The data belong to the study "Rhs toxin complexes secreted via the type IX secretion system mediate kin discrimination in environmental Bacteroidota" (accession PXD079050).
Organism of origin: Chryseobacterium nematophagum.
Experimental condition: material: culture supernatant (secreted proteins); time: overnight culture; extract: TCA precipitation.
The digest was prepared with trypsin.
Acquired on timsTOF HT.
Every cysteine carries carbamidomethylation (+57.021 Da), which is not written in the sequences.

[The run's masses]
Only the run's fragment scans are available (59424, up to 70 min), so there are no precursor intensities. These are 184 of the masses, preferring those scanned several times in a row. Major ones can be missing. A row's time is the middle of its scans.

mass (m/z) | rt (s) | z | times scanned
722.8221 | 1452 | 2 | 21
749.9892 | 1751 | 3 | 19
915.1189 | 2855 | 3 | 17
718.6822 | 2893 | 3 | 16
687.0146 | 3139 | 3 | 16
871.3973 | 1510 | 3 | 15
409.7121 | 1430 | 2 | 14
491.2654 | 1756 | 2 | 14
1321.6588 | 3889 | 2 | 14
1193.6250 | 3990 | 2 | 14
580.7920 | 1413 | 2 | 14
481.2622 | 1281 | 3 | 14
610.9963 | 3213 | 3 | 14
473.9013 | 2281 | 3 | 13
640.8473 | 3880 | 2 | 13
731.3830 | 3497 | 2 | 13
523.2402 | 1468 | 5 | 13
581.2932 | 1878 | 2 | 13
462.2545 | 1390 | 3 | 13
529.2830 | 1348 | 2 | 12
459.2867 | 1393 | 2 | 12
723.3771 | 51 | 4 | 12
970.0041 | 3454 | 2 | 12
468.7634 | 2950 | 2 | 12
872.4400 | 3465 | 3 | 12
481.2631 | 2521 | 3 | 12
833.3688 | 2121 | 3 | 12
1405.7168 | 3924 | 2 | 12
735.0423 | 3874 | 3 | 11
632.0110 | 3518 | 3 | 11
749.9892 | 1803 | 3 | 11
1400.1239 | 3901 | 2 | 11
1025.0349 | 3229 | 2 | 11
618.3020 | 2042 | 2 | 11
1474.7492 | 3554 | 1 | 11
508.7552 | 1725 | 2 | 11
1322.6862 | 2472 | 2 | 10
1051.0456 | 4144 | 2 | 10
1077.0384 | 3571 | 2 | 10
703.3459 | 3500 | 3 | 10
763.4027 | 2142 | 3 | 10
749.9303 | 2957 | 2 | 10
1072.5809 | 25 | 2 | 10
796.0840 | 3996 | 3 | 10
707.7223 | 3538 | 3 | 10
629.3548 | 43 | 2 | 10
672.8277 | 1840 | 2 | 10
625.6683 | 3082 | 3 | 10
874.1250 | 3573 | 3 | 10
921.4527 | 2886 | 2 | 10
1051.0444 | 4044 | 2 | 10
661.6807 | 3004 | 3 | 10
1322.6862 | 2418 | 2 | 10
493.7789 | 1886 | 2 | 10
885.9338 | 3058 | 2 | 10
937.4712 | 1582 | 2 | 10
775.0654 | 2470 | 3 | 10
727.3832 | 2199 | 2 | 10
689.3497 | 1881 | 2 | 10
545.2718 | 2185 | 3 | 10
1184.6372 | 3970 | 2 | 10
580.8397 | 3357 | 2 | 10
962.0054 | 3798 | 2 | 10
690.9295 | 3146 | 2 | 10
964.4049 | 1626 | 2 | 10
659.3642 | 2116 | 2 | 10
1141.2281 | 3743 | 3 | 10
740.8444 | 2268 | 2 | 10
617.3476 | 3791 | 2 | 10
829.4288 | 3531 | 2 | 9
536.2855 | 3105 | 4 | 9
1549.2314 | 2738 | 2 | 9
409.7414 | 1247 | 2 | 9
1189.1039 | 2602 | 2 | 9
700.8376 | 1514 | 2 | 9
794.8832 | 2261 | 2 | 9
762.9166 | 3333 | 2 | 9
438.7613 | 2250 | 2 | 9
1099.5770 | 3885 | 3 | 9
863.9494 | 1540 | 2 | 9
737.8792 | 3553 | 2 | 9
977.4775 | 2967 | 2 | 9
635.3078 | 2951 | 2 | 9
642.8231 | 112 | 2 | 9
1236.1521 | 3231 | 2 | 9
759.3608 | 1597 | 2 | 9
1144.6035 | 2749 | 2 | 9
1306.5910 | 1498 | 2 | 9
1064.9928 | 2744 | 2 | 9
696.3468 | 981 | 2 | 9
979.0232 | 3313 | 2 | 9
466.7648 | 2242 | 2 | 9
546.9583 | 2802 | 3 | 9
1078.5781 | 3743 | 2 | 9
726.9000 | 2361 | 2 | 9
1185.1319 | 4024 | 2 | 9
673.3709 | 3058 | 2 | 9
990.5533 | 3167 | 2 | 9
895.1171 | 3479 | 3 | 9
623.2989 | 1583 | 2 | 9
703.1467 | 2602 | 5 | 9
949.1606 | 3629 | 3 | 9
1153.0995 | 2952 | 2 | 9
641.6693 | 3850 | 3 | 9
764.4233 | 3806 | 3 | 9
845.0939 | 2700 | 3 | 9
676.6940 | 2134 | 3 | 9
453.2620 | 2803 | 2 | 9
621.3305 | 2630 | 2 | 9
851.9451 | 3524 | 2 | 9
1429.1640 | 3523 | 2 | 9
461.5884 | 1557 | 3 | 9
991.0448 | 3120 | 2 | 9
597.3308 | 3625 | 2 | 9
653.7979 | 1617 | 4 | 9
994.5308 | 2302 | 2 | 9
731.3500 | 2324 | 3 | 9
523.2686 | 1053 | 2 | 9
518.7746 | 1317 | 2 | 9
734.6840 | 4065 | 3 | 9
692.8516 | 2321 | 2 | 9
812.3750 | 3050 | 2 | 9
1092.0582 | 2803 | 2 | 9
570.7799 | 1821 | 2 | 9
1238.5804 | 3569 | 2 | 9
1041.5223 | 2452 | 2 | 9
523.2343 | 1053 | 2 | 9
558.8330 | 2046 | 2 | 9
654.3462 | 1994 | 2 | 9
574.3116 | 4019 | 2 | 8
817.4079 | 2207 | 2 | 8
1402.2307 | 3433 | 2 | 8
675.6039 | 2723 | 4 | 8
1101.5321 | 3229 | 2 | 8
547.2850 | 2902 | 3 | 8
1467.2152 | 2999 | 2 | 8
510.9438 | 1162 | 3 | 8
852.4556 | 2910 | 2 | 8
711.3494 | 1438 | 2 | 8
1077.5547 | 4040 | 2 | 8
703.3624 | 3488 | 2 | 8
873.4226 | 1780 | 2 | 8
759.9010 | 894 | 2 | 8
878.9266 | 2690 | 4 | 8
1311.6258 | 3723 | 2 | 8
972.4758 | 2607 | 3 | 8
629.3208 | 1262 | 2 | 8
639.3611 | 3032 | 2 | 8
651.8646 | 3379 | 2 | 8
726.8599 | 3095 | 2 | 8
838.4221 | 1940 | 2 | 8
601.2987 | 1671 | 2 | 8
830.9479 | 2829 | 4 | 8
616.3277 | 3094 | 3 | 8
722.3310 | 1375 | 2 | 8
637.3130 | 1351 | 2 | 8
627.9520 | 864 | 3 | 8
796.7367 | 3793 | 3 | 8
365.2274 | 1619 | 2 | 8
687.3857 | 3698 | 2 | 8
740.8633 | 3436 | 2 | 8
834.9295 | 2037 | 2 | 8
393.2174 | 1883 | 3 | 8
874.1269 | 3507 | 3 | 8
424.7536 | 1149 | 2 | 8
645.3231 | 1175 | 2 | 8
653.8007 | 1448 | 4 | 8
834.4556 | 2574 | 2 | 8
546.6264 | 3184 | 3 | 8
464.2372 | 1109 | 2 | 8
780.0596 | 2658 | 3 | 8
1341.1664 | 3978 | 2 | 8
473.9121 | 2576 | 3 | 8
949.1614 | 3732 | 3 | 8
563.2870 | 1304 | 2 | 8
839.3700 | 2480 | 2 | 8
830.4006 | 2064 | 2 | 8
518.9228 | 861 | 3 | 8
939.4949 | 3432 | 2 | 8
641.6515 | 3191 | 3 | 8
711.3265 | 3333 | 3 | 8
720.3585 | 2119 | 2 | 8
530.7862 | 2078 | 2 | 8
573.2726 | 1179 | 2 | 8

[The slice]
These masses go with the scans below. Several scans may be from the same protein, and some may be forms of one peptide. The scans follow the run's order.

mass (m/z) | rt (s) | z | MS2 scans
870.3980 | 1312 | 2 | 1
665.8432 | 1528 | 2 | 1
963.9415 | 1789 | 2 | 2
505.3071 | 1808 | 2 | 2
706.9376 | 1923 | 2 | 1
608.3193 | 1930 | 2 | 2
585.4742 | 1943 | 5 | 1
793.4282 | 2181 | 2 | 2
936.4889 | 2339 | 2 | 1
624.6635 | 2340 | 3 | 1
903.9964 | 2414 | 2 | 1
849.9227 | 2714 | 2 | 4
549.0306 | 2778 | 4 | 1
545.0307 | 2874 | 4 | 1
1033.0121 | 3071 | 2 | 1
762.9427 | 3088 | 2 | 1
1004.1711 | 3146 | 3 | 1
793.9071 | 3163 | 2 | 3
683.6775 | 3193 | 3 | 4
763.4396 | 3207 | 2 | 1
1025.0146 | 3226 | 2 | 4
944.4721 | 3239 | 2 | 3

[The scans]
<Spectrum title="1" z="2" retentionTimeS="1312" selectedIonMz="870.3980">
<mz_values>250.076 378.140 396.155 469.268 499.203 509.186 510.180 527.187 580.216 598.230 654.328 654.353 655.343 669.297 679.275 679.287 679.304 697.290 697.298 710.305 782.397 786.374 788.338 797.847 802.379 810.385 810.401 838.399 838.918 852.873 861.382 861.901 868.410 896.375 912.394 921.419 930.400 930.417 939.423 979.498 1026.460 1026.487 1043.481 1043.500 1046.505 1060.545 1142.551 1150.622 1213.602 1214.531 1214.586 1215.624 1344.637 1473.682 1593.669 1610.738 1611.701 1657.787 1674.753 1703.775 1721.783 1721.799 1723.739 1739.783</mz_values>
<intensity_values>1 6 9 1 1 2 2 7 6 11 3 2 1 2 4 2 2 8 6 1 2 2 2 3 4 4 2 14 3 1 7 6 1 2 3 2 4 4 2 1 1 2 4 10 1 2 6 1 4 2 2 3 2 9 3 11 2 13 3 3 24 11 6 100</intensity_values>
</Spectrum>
Best candidate: EHEMAVIEM(ox)GANHQK
P(correct): 0.99
Source protein: UDP-N-acetylmuramoyl-tripeptide--D-alanyl-D-alanine ligase (murF, A0A3M7LBW2)
Peak assignments: b3-H2O 378.14 | b3 396.16 | b4-H2O 509.19 | b4 527.19 | b5-H2O 580.22 | b5 598.23 | y6 654.33 | b6-H2O 679.29 | b6 697.30 | b14-H2O++ 788.34 | b7 810.39 | precursor-CH4SO++ 838.40 | precursor-H2O++ 861.38 | y8-H2O 912.39 | b8-H2O 921.42 | y8 930.42 | b8 939.42 | y9-CH4SO 979.50 | y9-NH3 1026.46 | y9 1043.50 | y10 1142.55 | y11 1213.60 | b11 1214.53 | y12 1344.64 | y13 1473.68 | b14 1593.67 | y14 1610.74 | precursor 1739.78

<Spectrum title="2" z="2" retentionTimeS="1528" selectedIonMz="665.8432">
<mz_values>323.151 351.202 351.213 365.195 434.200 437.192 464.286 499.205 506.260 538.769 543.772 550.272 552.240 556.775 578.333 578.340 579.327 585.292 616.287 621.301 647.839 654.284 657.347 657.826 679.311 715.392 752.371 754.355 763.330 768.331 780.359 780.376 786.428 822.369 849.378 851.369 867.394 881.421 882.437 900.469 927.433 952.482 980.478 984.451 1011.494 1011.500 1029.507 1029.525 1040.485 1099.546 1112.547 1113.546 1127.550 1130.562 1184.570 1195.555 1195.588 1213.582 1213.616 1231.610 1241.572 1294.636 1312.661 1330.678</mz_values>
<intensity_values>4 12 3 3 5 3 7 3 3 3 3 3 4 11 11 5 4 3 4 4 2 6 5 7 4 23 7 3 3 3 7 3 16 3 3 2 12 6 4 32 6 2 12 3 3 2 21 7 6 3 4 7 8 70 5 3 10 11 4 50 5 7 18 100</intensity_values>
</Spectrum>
Best candidate: VTTENAHNIFGK
P(correct): 0.99
Source protein: TatD family deoxyribonuclease (D1632_14710, A0A3M7L7U0)
Peak assignments: y3 351.20 | HNI internal 365.20 | b8++ 434.20 | NAHN internal 437.19 | y4 464.29 | y9-H2O++ 506.26 | y10-H2O++ 556.78 | y5 578.33 | b6 616.29 | y6 715.39 | y7 786.43 | b8-H2O 849.38 | b8 867.39 | y8 900.47 | a9 952.48 | b9 980.48 | y9-H2O 1011.50 | y9 1029.51 | a10 1099.55 | y10-H2O 1112.55 | y10-NH3 1113.55 | b10 1127.55 | y10 1130.56 | b11 1184.57 | y11-H2O 1213.58 | y11 1231.61 | precursor 1330.68

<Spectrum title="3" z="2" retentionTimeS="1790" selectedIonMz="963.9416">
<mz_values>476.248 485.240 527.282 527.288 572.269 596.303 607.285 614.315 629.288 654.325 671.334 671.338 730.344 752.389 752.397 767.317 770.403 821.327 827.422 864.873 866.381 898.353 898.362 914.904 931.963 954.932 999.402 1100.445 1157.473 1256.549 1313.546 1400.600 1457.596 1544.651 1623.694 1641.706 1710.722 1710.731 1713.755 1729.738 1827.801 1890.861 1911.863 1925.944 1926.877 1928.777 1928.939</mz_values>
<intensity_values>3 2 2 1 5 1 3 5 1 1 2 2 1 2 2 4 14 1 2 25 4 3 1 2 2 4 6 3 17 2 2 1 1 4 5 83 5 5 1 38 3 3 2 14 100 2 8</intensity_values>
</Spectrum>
Best candidate: VVSPSGSGVGTTMCMGNGTK
P(correct): 0.99
Source protein: Fibrobacter succinogenes major paralogous domain-containing protein (D1632_14015, A0A3M7LAZ6)
Peak assignments: y5 476.25 | b6 527.28 | b7-H2O 596.30 | y6 607.29 | b7 614.32 | b8 671.33 | b9-H2O 752.40 | y7 767.32 | b9 770.40 | b10 827.42 | y18++ 864.87 | y8 898.36 | precursor-H2O++ 954.93 | y9 999.40 | y10 1100.45 | y11 1157.47 | y12 1256.55 | y13 1313.55 | y14 1400.60 | y15 1457.60 | y16 1544.65 | y17-H2O 1623.69 | y17 1641.71 | y18-H2O 1710.72 | y19 1827.80 | precursor 1926.88

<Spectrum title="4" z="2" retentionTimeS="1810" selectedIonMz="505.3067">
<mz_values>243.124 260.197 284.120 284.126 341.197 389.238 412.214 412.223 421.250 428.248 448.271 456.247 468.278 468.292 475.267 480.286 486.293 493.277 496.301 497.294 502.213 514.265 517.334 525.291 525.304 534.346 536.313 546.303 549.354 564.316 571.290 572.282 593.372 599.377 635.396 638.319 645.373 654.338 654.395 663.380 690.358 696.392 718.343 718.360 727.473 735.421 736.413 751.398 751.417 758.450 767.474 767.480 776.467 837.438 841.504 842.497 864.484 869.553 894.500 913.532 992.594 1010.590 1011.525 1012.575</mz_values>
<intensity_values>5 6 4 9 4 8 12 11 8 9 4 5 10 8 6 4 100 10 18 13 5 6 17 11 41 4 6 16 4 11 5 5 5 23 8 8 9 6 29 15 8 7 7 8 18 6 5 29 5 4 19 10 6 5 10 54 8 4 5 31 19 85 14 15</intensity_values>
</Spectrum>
Best candidate: ELIHAVLSK
P(correct): 0.99
Source protein: UDP-N-acetylmuramoyl-tripeptide--D-alanyl-D-alanine ligase (murF, A0A3M7LBW2)
Peak assignments: b4-H2O 475.27 | b4 493.28 | precursor-H2O++ 496.30 | y5 517.33 | b5-H2O 546.30 | b5 564.32 | b6-H2O 645.37 | y6 654.40 | b6 663.38 | b7-H2O 758.45 | y7 767.48 | b7 776.47

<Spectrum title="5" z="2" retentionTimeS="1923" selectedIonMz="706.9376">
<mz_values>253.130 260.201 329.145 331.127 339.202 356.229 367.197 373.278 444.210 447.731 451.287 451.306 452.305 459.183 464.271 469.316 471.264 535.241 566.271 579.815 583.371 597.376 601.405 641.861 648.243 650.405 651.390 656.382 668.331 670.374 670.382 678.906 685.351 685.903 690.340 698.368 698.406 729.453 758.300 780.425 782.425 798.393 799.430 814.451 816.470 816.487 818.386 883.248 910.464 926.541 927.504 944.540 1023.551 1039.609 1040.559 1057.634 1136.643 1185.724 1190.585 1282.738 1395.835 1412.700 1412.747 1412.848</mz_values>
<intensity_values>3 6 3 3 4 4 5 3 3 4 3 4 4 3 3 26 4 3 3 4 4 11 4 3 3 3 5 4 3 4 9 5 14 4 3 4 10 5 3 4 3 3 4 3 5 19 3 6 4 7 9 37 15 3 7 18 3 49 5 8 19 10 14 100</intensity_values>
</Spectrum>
Best candidate: LNKIQSENILLK
P(correct): 0.90
Source protein: UDP-N-acetylmuramoyl-tripeptide--D-alanyl-D-alanine ligase (murF, A0A3M7LBW2)
Peak assignments: y2 260.20 | SEN internal 331.13 | b3-NH3 339.20 | b3 356.23 | y3 373.28 | SENI internal 444.21 | b4-H2O 451.31 | QSEN internal 459.18 | b4 469.32 | y5-NH3 583.37 | b5 597.38 | y11-NH3++ 641.86 | precursor-NH3++ 698.41 | y6 729.45 | y7 816.49 | b8-NH3 910.46 | y8-H2O 926.54 | b8 927.50 | y8 944.54 | b9-NH3 1023.55 | y9-H2O 1039.61 | b9 1040.56 | y9 1057.63 | b10-NH3 1136.64 | y10 1185.72 | y11-NH3 1282.74 | precursor 1412.85

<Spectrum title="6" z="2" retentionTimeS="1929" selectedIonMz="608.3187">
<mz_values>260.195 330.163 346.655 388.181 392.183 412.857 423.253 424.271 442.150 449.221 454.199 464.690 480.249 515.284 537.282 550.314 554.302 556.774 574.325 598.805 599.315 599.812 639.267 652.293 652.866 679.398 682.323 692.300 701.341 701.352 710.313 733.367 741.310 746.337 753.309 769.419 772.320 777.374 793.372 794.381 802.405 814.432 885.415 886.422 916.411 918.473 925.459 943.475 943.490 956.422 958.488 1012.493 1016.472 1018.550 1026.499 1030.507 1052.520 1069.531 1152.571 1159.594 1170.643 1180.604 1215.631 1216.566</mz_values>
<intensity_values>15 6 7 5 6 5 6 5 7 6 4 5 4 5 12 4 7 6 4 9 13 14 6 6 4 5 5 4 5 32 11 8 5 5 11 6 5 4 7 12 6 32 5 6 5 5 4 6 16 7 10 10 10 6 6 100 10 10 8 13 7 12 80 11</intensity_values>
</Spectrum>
Best candidate: GKSELYDYLK
P(correct): 0.99
Source protein: UDP-N-acetylmuramoyl-tripeptide--D-alanyl-D-alanine ligase (murF, A0A3M7LBW2)
Peak assignments: y2 260.20 | SEL internal 330.16 | b7-H2O++ 388.18 | LYD internal 392.18 | y3 423.25 | b5 515.28 | precursor-H2O++ 599.32 | precursor-NH3++ 599.81 | y5 701.35 | b7 793.37 | y6 814.43 | y7-H2O 925.46 | y7 943.48 | b8 956.42 | y8-H2O 1012.49 | y8 1030.51 | b9 1069.53 | precursor 1215.63

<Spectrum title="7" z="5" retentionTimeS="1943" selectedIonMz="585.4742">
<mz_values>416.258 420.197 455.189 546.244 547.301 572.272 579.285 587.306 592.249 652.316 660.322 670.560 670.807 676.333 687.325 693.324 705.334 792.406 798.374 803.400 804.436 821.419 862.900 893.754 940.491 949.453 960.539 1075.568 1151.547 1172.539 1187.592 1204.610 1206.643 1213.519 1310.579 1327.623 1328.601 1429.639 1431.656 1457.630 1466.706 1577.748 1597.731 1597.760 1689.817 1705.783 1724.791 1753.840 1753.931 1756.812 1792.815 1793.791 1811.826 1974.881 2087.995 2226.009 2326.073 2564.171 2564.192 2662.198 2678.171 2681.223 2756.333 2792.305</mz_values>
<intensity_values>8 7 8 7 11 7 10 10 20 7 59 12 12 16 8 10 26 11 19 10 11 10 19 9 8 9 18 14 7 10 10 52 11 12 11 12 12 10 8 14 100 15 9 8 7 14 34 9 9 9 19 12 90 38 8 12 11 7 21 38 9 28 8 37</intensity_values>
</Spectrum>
Best candidate: MIDTHTHLYSEEFDEDRKEMIQR
P(correct): 0.99
Source protein: TatD family deoxyribonuclease (D1632_14710, A0A3M7L7U0)
Peak assignments: y3 416.26 | DTHT internal 455.19 | y4 547.30 | y10++ 660.32 | y5 676.33 | y12++ 798.37 | y6 804.44 | y13++ 862.90 | y21+++ 893.75 | b8 949.45 | y7 960.54 | y8 1075.57 | y9-NH3 1187.59 | y9 1204.61 | b11-H2O 1310.58 | b11 1328.60 | a12 1429.64 | b12 1457.63 | y11 1466.71 | y12-H2O 1577.75 | y13 1724.79 | y14-H2O 1793.79 | y14 1811.83 | y15 1974.88 | y16 2088.00 | y18 2326.07 | y20 2564.19 | y21-NH3 2662.20 | y22 2792.31

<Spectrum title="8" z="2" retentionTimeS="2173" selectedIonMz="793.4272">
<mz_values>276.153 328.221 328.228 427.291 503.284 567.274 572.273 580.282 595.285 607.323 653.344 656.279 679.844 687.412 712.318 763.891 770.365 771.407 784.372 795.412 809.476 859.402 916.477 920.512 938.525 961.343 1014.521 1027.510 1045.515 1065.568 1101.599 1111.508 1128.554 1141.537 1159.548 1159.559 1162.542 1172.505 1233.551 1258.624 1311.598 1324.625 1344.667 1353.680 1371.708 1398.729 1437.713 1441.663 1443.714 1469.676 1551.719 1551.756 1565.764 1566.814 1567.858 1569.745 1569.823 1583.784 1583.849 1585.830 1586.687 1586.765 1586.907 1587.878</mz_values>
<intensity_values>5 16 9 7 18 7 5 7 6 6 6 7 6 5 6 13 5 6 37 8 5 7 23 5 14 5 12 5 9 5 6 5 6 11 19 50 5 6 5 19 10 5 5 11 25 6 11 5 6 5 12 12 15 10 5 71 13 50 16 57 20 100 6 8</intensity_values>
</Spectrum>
Best candidate: TILVNENDAIQVEK
P(correct): 0.99
Source protein: UDP-N-acetylmuramoyl-tripeptide--D-alanyl-D-alanine ligase (murF, A0A3M7LBW2)
Peak assignments: y2 276.15 | b3 328.22 | b4 427.29 | y4 503.28 | y10++ 580.28 | b6-NH3 653.34 | y6 687.41 | y8 916.48 | y9-H2O 1027.51 | y9 1045.52 | b10-H2O 1065.57 | y10-H2O 1141.54 | y10 1159.56 | y11 1258.62 | y12 1371.71

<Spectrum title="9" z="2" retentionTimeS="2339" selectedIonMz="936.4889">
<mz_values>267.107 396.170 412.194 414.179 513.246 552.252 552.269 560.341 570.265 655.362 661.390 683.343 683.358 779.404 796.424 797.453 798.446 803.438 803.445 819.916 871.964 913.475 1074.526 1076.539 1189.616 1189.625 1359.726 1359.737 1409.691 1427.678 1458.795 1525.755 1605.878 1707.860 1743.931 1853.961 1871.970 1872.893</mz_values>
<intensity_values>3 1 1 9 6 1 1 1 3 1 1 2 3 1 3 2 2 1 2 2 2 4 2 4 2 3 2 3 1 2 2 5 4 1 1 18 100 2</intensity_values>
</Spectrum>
Best candidate: EHFVGILYDHTNVLSK
P(correct): 0.99
Source protein: UDP-N-acetylmuramoyl-tripeptide--D-alanyl-D-alanine ligase (murF, A0A3M7LBW2)
Peak assignments: b2 267.11 | b3-H2O 396.17 | b3 414.18 | b4 513.25 | b5-H2O 552.25 | y5 560.34 | b5 570.27 | y6 661.39 | b6 683.36 | b7 796.42 | y7 798.45 | y14++ 803.44 | b14++ 819.92 | y15++ 871.96 | y8 913.48 | b9 1074.53 | y9 1076.54 | y10 1189.63 | y12 1359.73 | y13 1458.80 | b13 1525.76 | y14 1605.88 | b15-H2O 1707.86 | precursor 1871.97

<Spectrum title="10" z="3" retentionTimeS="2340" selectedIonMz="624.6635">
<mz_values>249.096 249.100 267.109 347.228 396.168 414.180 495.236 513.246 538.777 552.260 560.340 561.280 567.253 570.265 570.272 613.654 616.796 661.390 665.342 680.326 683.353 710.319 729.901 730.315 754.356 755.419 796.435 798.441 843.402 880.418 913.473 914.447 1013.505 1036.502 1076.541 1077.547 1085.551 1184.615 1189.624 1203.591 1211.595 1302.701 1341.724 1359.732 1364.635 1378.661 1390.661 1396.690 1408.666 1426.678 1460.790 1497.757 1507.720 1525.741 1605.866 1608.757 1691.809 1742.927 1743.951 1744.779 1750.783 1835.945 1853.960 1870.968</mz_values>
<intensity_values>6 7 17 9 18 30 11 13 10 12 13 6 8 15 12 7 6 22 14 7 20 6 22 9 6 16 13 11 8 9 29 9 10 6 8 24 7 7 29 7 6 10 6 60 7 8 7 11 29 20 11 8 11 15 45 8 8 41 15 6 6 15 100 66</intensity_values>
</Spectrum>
Same neutral mass as scan 9, in a different charge state and at about the same time. Shared peaks include that scan's y5, y6, y7, y8, y9, y10, y12 and y14.
Best candidate: EHFVGILYDHTNVLSK
P(correct): 0.99
Source protein: UDP-N-acetylmuramoyl-tripeptide--D-alanyl-D-alanine ligase (murF, A0A3M7LBW2)
Peak assignments: b2-H2O 249.10 | b2 267.11 | y3 347.23 | b3-H2O 396.17 | b3 414.18 | b4-H2O 495.24 | b4 513.25 | y9++ 538.78 | b5-H2O 552.26 | y5 560.34 | b5 570.27 | y6 661.39 | b6-H2O 665.34 | b6 683.35 | y13++ 729.90 | b7 796.44 | y7 798.44 | y8 913.47 | y9 1076.54 | y10 1189.62 | b10 1211.60 | y11 1302.70 | y12-H2O 1341.72 | y12 1359.73 | b12-H2O 1408.67 | b12 1426.68 | a13 1497.76 | b13-H2O 1507.72 | b13 1525.74 | y14 1605.87 | y15 1742.93

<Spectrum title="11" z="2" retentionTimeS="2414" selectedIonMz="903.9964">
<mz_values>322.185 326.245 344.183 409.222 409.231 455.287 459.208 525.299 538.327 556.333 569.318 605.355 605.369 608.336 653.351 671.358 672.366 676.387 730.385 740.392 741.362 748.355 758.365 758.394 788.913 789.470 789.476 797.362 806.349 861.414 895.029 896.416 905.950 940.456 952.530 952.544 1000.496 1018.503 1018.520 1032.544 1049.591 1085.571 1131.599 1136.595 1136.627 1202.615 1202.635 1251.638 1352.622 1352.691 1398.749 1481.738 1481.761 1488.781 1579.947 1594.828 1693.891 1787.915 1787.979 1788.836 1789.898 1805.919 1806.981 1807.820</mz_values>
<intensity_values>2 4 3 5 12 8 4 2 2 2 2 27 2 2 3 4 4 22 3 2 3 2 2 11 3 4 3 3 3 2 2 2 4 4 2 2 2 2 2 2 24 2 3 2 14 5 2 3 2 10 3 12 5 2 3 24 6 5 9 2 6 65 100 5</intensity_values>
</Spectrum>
Best candidate: IVLETDSPYLAPVPHR
P(correct): 0.99
Source protein: TatD family deoxyribonuclease (D1632_14710, A0A3M7L7U0)
Peak assignments: b3 326.25 | LET internal 344.18 | y3 409.23 | b4 455.29 | LETD internal 459.21 | y9++ 525.30 | b5-H2O 538.33 | b5 556.33 | y5 605.36 | b6-H2O 653.35 | b6 671.36 | y6 676.39 | b7-H2O 740.39 | y13++ 741.36 | b7 758.39 | y14-H2O++ 788.91 | y7 789.47 | y8 952.53 | b9-H2O 1000.50 | b9 1018.50 | y9-NH3 1032.54 | y9 1049.59 | b10 1131.60 | y10 1136.63 | b11 1202.64 | y11 1251.64 | y12 1352.69 | b13 1398.75 | y13 1481.74 | y14 1594.83 | y15 1693.89 | precursor 1806.98

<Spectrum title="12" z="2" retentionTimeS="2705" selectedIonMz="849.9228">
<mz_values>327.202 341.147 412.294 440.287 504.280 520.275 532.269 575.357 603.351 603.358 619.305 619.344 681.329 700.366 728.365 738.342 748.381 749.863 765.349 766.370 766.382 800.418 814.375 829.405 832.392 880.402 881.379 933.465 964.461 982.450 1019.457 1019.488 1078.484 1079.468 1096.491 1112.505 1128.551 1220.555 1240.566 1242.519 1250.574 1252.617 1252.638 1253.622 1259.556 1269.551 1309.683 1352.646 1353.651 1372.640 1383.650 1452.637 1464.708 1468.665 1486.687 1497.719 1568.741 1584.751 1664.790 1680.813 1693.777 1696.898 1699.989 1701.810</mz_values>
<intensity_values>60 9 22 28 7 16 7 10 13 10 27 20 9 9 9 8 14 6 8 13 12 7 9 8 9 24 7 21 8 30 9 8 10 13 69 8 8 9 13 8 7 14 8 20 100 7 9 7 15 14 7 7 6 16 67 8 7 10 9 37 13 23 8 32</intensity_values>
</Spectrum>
Best candidate: LVNIYNTDFSEIDR
P(correct): 0.99
Source protein: TatD family deoxyribonuclease (D1632_14710, A0A3M7L7U0)
Peak assignments: b3 327.20 | a4 412.29 | b4 440.29 | y4 532.27 | a5 575.36 | b5 603.35 | y5 619.31 | b6-NH3 700.37 | y6 766.37 | b8 933.47 | y8 982.45 | y9-H2O 1078.48 | y9-NH3 1079.47 | y9 1096.49 | y10-NH3 1242.52 | y10 1259.56 | y11 1372.64 | y12-H2O 1468.67 | y12 1486.69

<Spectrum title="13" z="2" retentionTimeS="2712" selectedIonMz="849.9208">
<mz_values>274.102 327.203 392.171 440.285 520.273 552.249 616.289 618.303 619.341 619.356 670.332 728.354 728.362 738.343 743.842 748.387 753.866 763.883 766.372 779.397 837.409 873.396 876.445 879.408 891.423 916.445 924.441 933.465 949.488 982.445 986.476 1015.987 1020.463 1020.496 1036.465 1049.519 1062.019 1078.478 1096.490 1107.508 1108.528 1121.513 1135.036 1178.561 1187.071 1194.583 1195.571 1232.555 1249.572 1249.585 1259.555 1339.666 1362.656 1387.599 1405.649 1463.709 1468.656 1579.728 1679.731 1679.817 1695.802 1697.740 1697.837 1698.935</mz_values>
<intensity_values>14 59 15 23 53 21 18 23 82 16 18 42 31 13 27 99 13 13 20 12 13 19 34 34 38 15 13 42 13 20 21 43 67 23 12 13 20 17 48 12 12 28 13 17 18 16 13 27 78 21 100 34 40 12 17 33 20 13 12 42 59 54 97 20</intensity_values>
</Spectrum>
The same precursor as scan 12 and at about the same time. Recurring here: scan 12's b3, b4, b8, y6, y8, y9 and y10.
Best candidate: LVNIYNTDFSEIDR
P(correct): 0.90
Source protein: TatD family deoxyribonuclease (D1632_14710, A0A3M7L7U0)
Peak assignments: b3 327.20 | b4 440.29 | y12++ 743.84 | y6 766.37 | b8-NH3 916.45 | b8 933.47 | y8 982.45 | y9-H2O 1078.48 | y9 1096.49 | y10 1259.56 | y12-H2O 1468.66
Probable second peptide in the scan: KDIENQYETQITQIEHEVSSSGQEVQSSAK/4 at m/z 848.91, with y5 520.27 | y6 619.34 | b6 728.35 | y7 748.39 | y8 876.45 | b7 891.42 | b8 1020.46 | y10 1020.50 | b9 1121.51 | b10 1249.57 | b11 1362.66

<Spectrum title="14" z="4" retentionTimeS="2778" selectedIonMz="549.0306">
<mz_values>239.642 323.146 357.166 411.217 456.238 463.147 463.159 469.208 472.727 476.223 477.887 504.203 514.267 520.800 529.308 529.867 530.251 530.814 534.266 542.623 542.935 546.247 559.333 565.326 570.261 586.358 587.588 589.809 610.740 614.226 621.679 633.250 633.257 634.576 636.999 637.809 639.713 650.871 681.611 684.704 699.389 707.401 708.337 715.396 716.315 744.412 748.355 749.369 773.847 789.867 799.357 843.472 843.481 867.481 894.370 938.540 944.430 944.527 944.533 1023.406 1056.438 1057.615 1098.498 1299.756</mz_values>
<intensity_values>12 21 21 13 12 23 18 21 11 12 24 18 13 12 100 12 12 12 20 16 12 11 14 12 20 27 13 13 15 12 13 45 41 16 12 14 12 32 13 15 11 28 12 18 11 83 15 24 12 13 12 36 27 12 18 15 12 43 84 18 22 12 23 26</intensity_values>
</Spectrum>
Best candidate: M(ox)AEDLGFNEIITVGQHFKK
P(correct): 0.99
Source protein: UDP-N-acetylmuramoyl-tripeptide--D-alanyl-D-alanine ligase (murF, A0A3M7LBW2)
Peak assignments: GQH internal 323.15 | b4 463.15 | y9-NH3++ 520.80 | y9++ 529.31 | y4 559.33 | b6 633.26 | y12++ 707.40 | y6 744.41 | y7 843.48 | b8 894.37 | y8 944.53 | b9 1023.41 | y9 1057.62 | y11 1299.76

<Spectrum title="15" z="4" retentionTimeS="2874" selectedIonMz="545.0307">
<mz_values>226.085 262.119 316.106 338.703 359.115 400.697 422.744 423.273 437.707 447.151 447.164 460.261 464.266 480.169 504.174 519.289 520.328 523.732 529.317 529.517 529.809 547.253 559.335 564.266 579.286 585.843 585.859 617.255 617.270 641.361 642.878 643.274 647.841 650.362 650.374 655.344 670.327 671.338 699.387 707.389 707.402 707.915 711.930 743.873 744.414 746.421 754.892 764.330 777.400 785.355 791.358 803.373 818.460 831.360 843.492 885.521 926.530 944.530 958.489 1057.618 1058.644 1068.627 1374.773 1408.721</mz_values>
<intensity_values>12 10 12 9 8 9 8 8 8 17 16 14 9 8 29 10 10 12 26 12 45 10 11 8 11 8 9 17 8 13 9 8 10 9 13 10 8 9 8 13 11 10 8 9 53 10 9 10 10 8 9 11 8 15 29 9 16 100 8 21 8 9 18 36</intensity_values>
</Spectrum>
Compared with scan 14, the neutral mass is about 16.00 Da lighter. Recurring here: scan 14's y4, y6, y7, y8, y9, y9++ and y12++. Moved by the same mass: that scan's b4 to 447.15, b6 to 617.26.
Best candidate: MAEDLGFNEIITVGQHFKK
P(correct): 0.99
Source protein: UDP-N-acetylmuramoyl-tripeptide--D-alanyl-D-alanine ligase (murF, A0A3M7LBW2)
Peak assignments: b4 447.15 | y9++ 529.32 | y4 559.34 | y10++ 585.86 | b6 617.26 | y11-H2O++ 641.36 | y11++ 650.37 | y12++ 707.40 | y6 744.41 | b7 764.33 | y7 843.49 | y8-H2O 926.53 | y8 944.53 | y9 1057.62

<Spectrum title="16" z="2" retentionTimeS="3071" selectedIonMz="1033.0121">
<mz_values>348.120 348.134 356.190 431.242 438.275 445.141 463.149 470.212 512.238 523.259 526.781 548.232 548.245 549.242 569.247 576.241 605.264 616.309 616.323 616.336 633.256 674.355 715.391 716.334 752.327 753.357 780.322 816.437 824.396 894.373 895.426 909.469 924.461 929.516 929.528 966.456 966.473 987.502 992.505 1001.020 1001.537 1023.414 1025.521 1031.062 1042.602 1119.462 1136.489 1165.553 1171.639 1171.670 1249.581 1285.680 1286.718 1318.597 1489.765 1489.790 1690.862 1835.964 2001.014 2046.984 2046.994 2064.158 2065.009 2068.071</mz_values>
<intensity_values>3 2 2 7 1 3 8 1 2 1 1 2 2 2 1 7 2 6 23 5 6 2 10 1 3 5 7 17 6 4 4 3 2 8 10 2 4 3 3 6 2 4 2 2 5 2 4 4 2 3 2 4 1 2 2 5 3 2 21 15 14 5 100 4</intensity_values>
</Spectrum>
Against scan 14, this peptide measures about 128.08 Da lighter. Recurring here: that scan's b4, b6, b8 and b9. Moved by the same mass: that scan's y4 to 431.24 (y3 here), y6 to 616.32 (y5 here), y7 to 715.39 (y6 here), y8 to 816.44 (y7 here), y9 to 929.52 (y8 here).
Best candidate: M(ox)AEDLGFNEIITVGQHFK
P(correct): 0.99
Source protein: UDP-N-acetylmuramoyl-tripeptide--D-alanyl-D-alanine ligase (murF, A0A3M7LBW2)
Peak assignments: b3 348.12 | y3 431.24 | b4-H2O 445.14 | b4 463.15 | GQHF internal 470.21 | b5-CH4SO 512.24 | b5 576.24 | a6 605.26 | y5 616.32 | b6 633.26 | y6 715.39 | a7 752.33 | b7 780.32 | y7 816.44 | b8 894.37 | y8 929.52 | b9 1023.41 | y9 1042.60 | b10-NH3 1119.46 | b10 1136.49 | y10 1171.64 | b11 1249.58 | y11 1285.68 | y13 1489.79 | precursor 2065.01

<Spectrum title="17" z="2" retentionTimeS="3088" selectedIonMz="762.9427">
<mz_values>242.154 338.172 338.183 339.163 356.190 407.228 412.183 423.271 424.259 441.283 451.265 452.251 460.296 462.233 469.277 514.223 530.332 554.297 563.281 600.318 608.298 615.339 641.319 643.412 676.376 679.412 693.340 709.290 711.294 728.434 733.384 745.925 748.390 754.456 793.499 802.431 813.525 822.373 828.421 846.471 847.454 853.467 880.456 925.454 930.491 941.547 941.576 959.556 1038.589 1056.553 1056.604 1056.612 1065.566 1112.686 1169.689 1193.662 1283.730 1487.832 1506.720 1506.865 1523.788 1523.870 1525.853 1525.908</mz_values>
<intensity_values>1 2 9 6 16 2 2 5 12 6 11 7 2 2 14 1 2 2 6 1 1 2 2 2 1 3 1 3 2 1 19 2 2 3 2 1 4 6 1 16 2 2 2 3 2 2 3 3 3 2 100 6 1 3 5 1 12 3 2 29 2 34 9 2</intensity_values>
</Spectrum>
Best candidate: QINIPIIGLTGSNGK
P(correct): 0.99
Source protein: UDP-N-acetylmuramoyl-tripeptide--D-alanyl-D-alanine ligase (murF, A0A3M7LBW2)
Peak assignments: b2 242.15 | b3-H2O 338.18 | b3-NH3 339.16 | b3 356.19 | a4 441.28 | b4-H2O 451.27 | b4-NH3 452.25 | y5 462.23 | b4 469.28 | y6 563.28 | b6 679.41 | y8 733.38 | y9 846.47 | y10-H2O 941.55 | y10 959.56 | y11-H2O 1038.59 | y11 1056.60 | y12 1169.69 | y13 1283.73

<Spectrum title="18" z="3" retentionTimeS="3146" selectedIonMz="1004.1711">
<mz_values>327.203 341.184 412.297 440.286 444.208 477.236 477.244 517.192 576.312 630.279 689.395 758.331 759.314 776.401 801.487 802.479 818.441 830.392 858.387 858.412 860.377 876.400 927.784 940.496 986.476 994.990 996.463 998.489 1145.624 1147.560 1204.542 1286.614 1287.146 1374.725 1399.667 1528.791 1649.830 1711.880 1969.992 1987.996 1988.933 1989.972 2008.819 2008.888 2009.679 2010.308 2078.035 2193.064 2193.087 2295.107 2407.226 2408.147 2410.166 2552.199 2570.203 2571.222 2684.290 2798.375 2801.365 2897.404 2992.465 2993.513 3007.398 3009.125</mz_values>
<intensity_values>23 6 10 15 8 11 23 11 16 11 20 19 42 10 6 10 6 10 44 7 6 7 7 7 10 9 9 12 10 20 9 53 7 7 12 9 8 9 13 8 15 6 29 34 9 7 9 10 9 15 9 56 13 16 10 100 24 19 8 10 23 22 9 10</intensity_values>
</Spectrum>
Against scan 12, the neutral mass is about 1311.66 Da heavier. The peaks in common include that scan's b3 and b4. Shifted by that mass: scan 12's y6 to 2078.04 (y18 here), y9 to 2408.15 (y21 here), y10 to 2571.22 (y22 here), y11 to 2684.29 (y23 here), y12 to 2798.38 (y24 here).
Best candidate: LVNIYNTDFSEIDRVTTENAHNIFGK
P(correct): 0.90
Source protein: TatD family deoxyribonuclease (D1632_14710, A0A3M7L7U0)
Peak assignments: b3 327.20 | b4 440.29 | FSEI internal 477.24 | b7 818.44 | precursor-NH3+++ 998.49 | y20++ 1147.56 | y24++ 1399.67 | y18 2078.04 | y19 2193.06 | y21 2408.15 | y22 2571.22 | y23 2684.29 | y24 2798.38 | y25 2897.40
Probable second peptide in the scan: DAGLSTSDIDEVILVGGSTR/2 at m/z 1003.01, with b5 444.21 | y5 477.24 | y6 576.31 | y7 689.40 | y8 802.48 | y11 1145.62

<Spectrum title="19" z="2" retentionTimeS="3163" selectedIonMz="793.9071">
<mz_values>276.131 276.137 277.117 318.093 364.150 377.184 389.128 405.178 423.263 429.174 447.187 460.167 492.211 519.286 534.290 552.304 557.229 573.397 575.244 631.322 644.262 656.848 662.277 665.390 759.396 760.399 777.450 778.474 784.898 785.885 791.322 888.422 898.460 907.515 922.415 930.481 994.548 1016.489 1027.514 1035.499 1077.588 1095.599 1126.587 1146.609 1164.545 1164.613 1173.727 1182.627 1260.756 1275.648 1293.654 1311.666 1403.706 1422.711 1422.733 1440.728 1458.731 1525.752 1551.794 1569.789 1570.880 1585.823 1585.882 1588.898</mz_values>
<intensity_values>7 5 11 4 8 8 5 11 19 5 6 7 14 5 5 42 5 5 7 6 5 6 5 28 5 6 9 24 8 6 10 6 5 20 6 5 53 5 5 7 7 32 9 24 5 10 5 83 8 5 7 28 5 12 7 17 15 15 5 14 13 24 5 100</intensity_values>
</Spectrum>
Best candidate: GAFESTSELIEYLK
P(correct): 0.99
Source protein: UDP-N-acetylmuramoyl-tripeptide--D-alanyl-D-alanine ligase (murF, A0A3M7LBW2)
Peak assignments: b3 276.14 | FE internal 277.12 | FES internal 364.15 | a4 377.18 | b4 405.18 | y3 423.26 | b5 492.21 | LIEY internal 519.29 | y4-H2O 534.29 | y4 552.30 | b6-H2O 575.24 | b7-H2O 662.28 | y5 665.39 | y6 778.47 | precursor-H2O++ 784.90 | b8-H2O 791.32 | y7 907.52 | b9 922.42 | y8 994.55 | b10 1035.50 | y9-H2O 1077.59 | y9 1095.60 | b11 1164.55 | y10-H2O 1164.61 | y10 1182.63 | y11-H2O 1293.65 | y11 1311.67 | y12-H2O 1440.73 | y12 1458.73

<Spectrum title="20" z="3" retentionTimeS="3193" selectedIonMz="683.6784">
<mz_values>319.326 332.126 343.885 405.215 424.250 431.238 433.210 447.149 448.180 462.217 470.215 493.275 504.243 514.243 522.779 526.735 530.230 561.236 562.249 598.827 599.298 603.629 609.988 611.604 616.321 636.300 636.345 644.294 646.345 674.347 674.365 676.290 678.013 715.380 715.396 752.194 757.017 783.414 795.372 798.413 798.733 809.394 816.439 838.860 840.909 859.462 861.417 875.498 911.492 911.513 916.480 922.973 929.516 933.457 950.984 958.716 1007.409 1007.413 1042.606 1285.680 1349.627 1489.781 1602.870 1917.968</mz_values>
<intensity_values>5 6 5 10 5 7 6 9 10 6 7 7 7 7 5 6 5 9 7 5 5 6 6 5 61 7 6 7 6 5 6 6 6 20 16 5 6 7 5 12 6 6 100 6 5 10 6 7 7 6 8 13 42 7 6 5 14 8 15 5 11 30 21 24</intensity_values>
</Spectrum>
Compared with scan 16, the neutral mass is about 16.00 Da lighter. The peaks in common include that scan's y3, y5, y6, y7, y8, y9, y11 and y13. Moved by the same mass: scan 16's b3 to 332.13, b4 to 447.15, b9 to 1007.41.
Best candidate: MAEDLGFNEIITVGQHFK
P(correct): 0.99
Source protein: UDP-N-acetylmuramoyl-tripeptide--D-alanyl-D-alanine ligase (murF, A0A3M7LBW2)
Peak assignments: b3 332.13 | y3 431.24 | DLGF internal 433.21 | b4 447.15 | GFNE internal 448.18 | GQHF internal 470.22 | FNEI internal 504.24 | y5-NH3 599.30 | y5 616.32 | precursor-NH3+++ 678.01 | y6 715.40 | y7-H2O 798.41 | y7 816.44 | y15++ 859.46 | y8-H2O 911.51 | y8 929.52 | y17-NH3++ 950.98 | b9 1007.41 | y9 1042.61 | y11 1285.68 | y13 1489.78 | y14 1602.87 | y17 1917.97

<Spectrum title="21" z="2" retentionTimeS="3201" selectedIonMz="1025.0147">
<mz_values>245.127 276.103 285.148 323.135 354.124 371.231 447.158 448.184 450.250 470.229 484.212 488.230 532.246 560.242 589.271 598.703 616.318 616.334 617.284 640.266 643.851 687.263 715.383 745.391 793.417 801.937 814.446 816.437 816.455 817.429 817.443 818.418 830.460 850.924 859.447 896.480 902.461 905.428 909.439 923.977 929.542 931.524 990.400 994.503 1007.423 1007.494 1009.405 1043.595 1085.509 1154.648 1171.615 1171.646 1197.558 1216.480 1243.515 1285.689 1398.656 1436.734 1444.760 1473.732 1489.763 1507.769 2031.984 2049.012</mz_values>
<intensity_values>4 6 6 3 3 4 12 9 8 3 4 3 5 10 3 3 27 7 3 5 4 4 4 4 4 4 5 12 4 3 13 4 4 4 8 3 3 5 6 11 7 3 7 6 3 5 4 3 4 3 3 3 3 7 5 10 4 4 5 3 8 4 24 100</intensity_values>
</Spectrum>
Same neutral mass as scan 20, at another charge and at about the same time. The peaks in common include that scan's b4, b9, y5, y6, y7, y11, y13 and y15++.
Best candidate: MAEDLGFNEIITVGQHFK
P(correct): 0.99
Source protein: UDP-N-acetylmuramoyl-tripeptide--D-alanyl-D-alanine ligase (murF, A0A3M7LBW2)
Peak assignments: ITVG internal 371.23 | b4 447.16 | GFNE internal 448.18 | a5 532.25 | b5 560.24 | y5 616.32 | y6 715.38 | y13++ 745.39 | y14-NH3++ 793.42 | y14++ 801.94 | y7 816.44 | y15-NH3++ 850.92 | y15++ 859.45 | y16++ 923.98 | b9-NH3 990.40 | b9 1007.42 | y10 1171.65 | y11 1285.69 | y13 1489.76 | precursor 2049.01

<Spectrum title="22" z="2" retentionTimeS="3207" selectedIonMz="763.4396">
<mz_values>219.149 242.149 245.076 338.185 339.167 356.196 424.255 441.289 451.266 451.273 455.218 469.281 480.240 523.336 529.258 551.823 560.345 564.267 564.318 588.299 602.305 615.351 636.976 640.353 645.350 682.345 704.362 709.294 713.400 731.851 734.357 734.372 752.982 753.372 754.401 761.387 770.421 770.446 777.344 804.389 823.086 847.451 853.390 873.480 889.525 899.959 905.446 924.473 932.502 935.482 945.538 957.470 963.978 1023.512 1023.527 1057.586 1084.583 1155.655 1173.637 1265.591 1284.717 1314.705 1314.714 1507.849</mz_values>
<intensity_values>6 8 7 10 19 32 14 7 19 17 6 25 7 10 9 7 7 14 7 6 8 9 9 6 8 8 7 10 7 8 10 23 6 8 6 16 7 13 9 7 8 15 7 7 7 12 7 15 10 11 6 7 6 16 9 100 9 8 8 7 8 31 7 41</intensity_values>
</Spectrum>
Against scan 17, the neutral mass is about 0.99 Da heavier. Recurring here: that scan's b2, b3 and b4. Shifted by that mass: that scan's y6 to 564.27, y8 to 734.37, y9 to 847.45, y11 to 1057.59, y13 to 1284.72.
Best candidate: QINIPIIGLTGSN(deam)GK
P(correct): 0.75
Alternatives: anything else (prob. 0.25)
Source protein: UDP-N-acetylmuramoyl-tripeptide--D-alanyl-D-alanine ligase (murF, A0A3M7LBW2), if the peptide is right
Peak assignments: b2 242.15 | b3-H2O 338.19 | b3-NH3 339.17 | b3 356.20 | b4-H2O 451.27 | b4 469.28 | y6 564.27 | y8 734.37 | y9 847.45 | y11 1057.59 | y13 1284.72

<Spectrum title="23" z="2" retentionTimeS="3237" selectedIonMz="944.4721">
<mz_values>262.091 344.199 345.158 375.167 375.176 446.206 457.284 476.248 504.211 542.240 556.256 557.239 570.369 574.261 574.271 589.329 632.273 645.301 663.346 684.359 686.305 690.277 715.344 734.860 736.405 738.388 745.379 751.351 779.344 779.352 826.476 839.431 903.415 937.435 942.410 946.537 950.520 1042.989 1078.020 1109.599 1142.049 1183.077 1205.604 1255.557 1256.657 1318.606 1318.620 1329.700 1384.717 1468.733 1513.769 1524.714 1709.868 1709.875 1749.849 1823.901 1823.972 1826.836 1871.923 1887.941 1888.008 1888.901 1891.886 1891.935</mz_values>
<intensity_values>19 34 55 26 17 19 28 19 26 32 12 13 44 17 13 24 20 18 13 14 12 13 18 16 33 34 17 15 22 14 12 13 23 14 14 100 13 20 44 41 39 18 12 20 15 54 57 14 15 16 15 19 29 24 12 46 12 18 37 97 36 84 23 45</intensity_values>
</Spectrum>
Best candidate: M(ox)NIEQFYPLFLQSNK
P(correct): 0.99
Source protein: UDP-N-acetylmuramoyl-tripeptide--D-alanyl-D-alanine ligase (murF, A0A3M7LBW2)
Peak assignments: b2 262.09 | b3 375.17 | y4 476.25 | b4 504.21 | y5 589.33 | b5 632.27 | y11-NH3++ 684.36 | b6-CH4SO 715.34 | y6 736.41 | b6 779.34 | b7 942.41 | y8 946.54 | y9 1109.60 | y10 1256.66 | y11 1384.72 | y12 1513.77 | precursor 1887.94

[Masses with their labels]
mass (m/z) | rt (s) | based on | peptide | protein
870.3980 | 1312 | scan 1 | EHEMAVIEM(ox)GANHQK | murF
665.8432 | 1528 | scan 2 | VTTENAHNIFGK | TatD family deoxyribonuclease (A0A3M7L7U0)
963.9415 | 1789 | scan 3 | VVSPSGSGVGTTMCMGNGTK | Fibrobacter succinogenes major paralogous domain-containing protein (A0A3M7LAZ6)
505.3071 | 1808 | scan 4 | ELIHAVLSK | murF
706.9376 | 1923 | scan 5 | LNKIQSENILLK | murF
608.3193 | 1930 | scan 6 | GKSELYDYLK | murF
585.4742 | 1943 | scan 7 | MIDTHTHLYSEEFDEDRKEMIQR | TatD family deoxyribonuclease (A0A3M7L7U0)
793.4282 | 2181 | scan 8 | TILVNENDAIQVEK | murF
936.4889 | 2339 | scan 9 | EHFVGILYDHTNVLSK | murF
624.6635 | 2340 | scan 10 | EHFVGILYDHTNVLSK | murF
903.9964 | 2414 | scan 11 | IVLETDSPYLAPVPHR | TatD family deoxyribonuclease (A0A3M7L7U0)
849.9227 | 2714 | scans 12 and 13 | LVNIYNTDFSEIDR | TatD family deoxyribonuclease (A0A3M7L7U0)
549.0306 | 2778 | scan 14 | M(ox)AEDLGFNEIITVGQHFKK | murF
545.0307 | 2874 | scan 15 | MAEDLGFNEIITVGQHFKK | murF
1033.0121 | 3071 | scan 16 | M(ox)AEDLGFNEIITVGQHFK | murF
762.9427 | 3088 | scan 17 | QINIPIIGLTGSNGK | murF
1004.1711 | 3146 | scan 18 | LVNIYNTDFSEIDRVTTENAHNIFGK | TatD family deoxyribonuclease (A0A3M7L7U0)
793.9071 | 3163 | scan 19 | GAFESTSELIEYLK | murF
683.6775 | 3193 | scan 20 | MAEDLGFNEIITVGQHFK | murF
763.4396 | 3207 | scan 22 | QINIPIIGLTGSN(deam)GK (uncertain) | murF, if the peptide is right
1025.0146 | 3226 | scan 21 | MAEDLGFNEIITVGQHFK | murF
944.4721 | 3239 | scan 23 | M(ox)NIEQFYPLFLQSNK | murF

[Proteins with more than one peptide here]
- Scans 1, 4, 5, 6, 8, 9, 10, 14, 15, 16, 17, 19, 20, 21 and 23: 11 peptides of UDP-N-acetylmuramoyl-tripeptide--D-alanyl-D-alanine ligase (murF, A0A3M7LBW2). These scans cover residues 1-15, 88-102, 107-115, 142-156, 192-201, 206-219, 244-259, 360-378 and 384-409 of its 423 residues. Scan 22 may belong here too.
- Scans 2, 7, 11, 12, 13 and 18: 5 peptides of TatD family deoxyribonuclease (D1632_14710, A0A3M7L7U0). These scans cover residues 1-23, 198-213 and 229-254 of its 257 residues.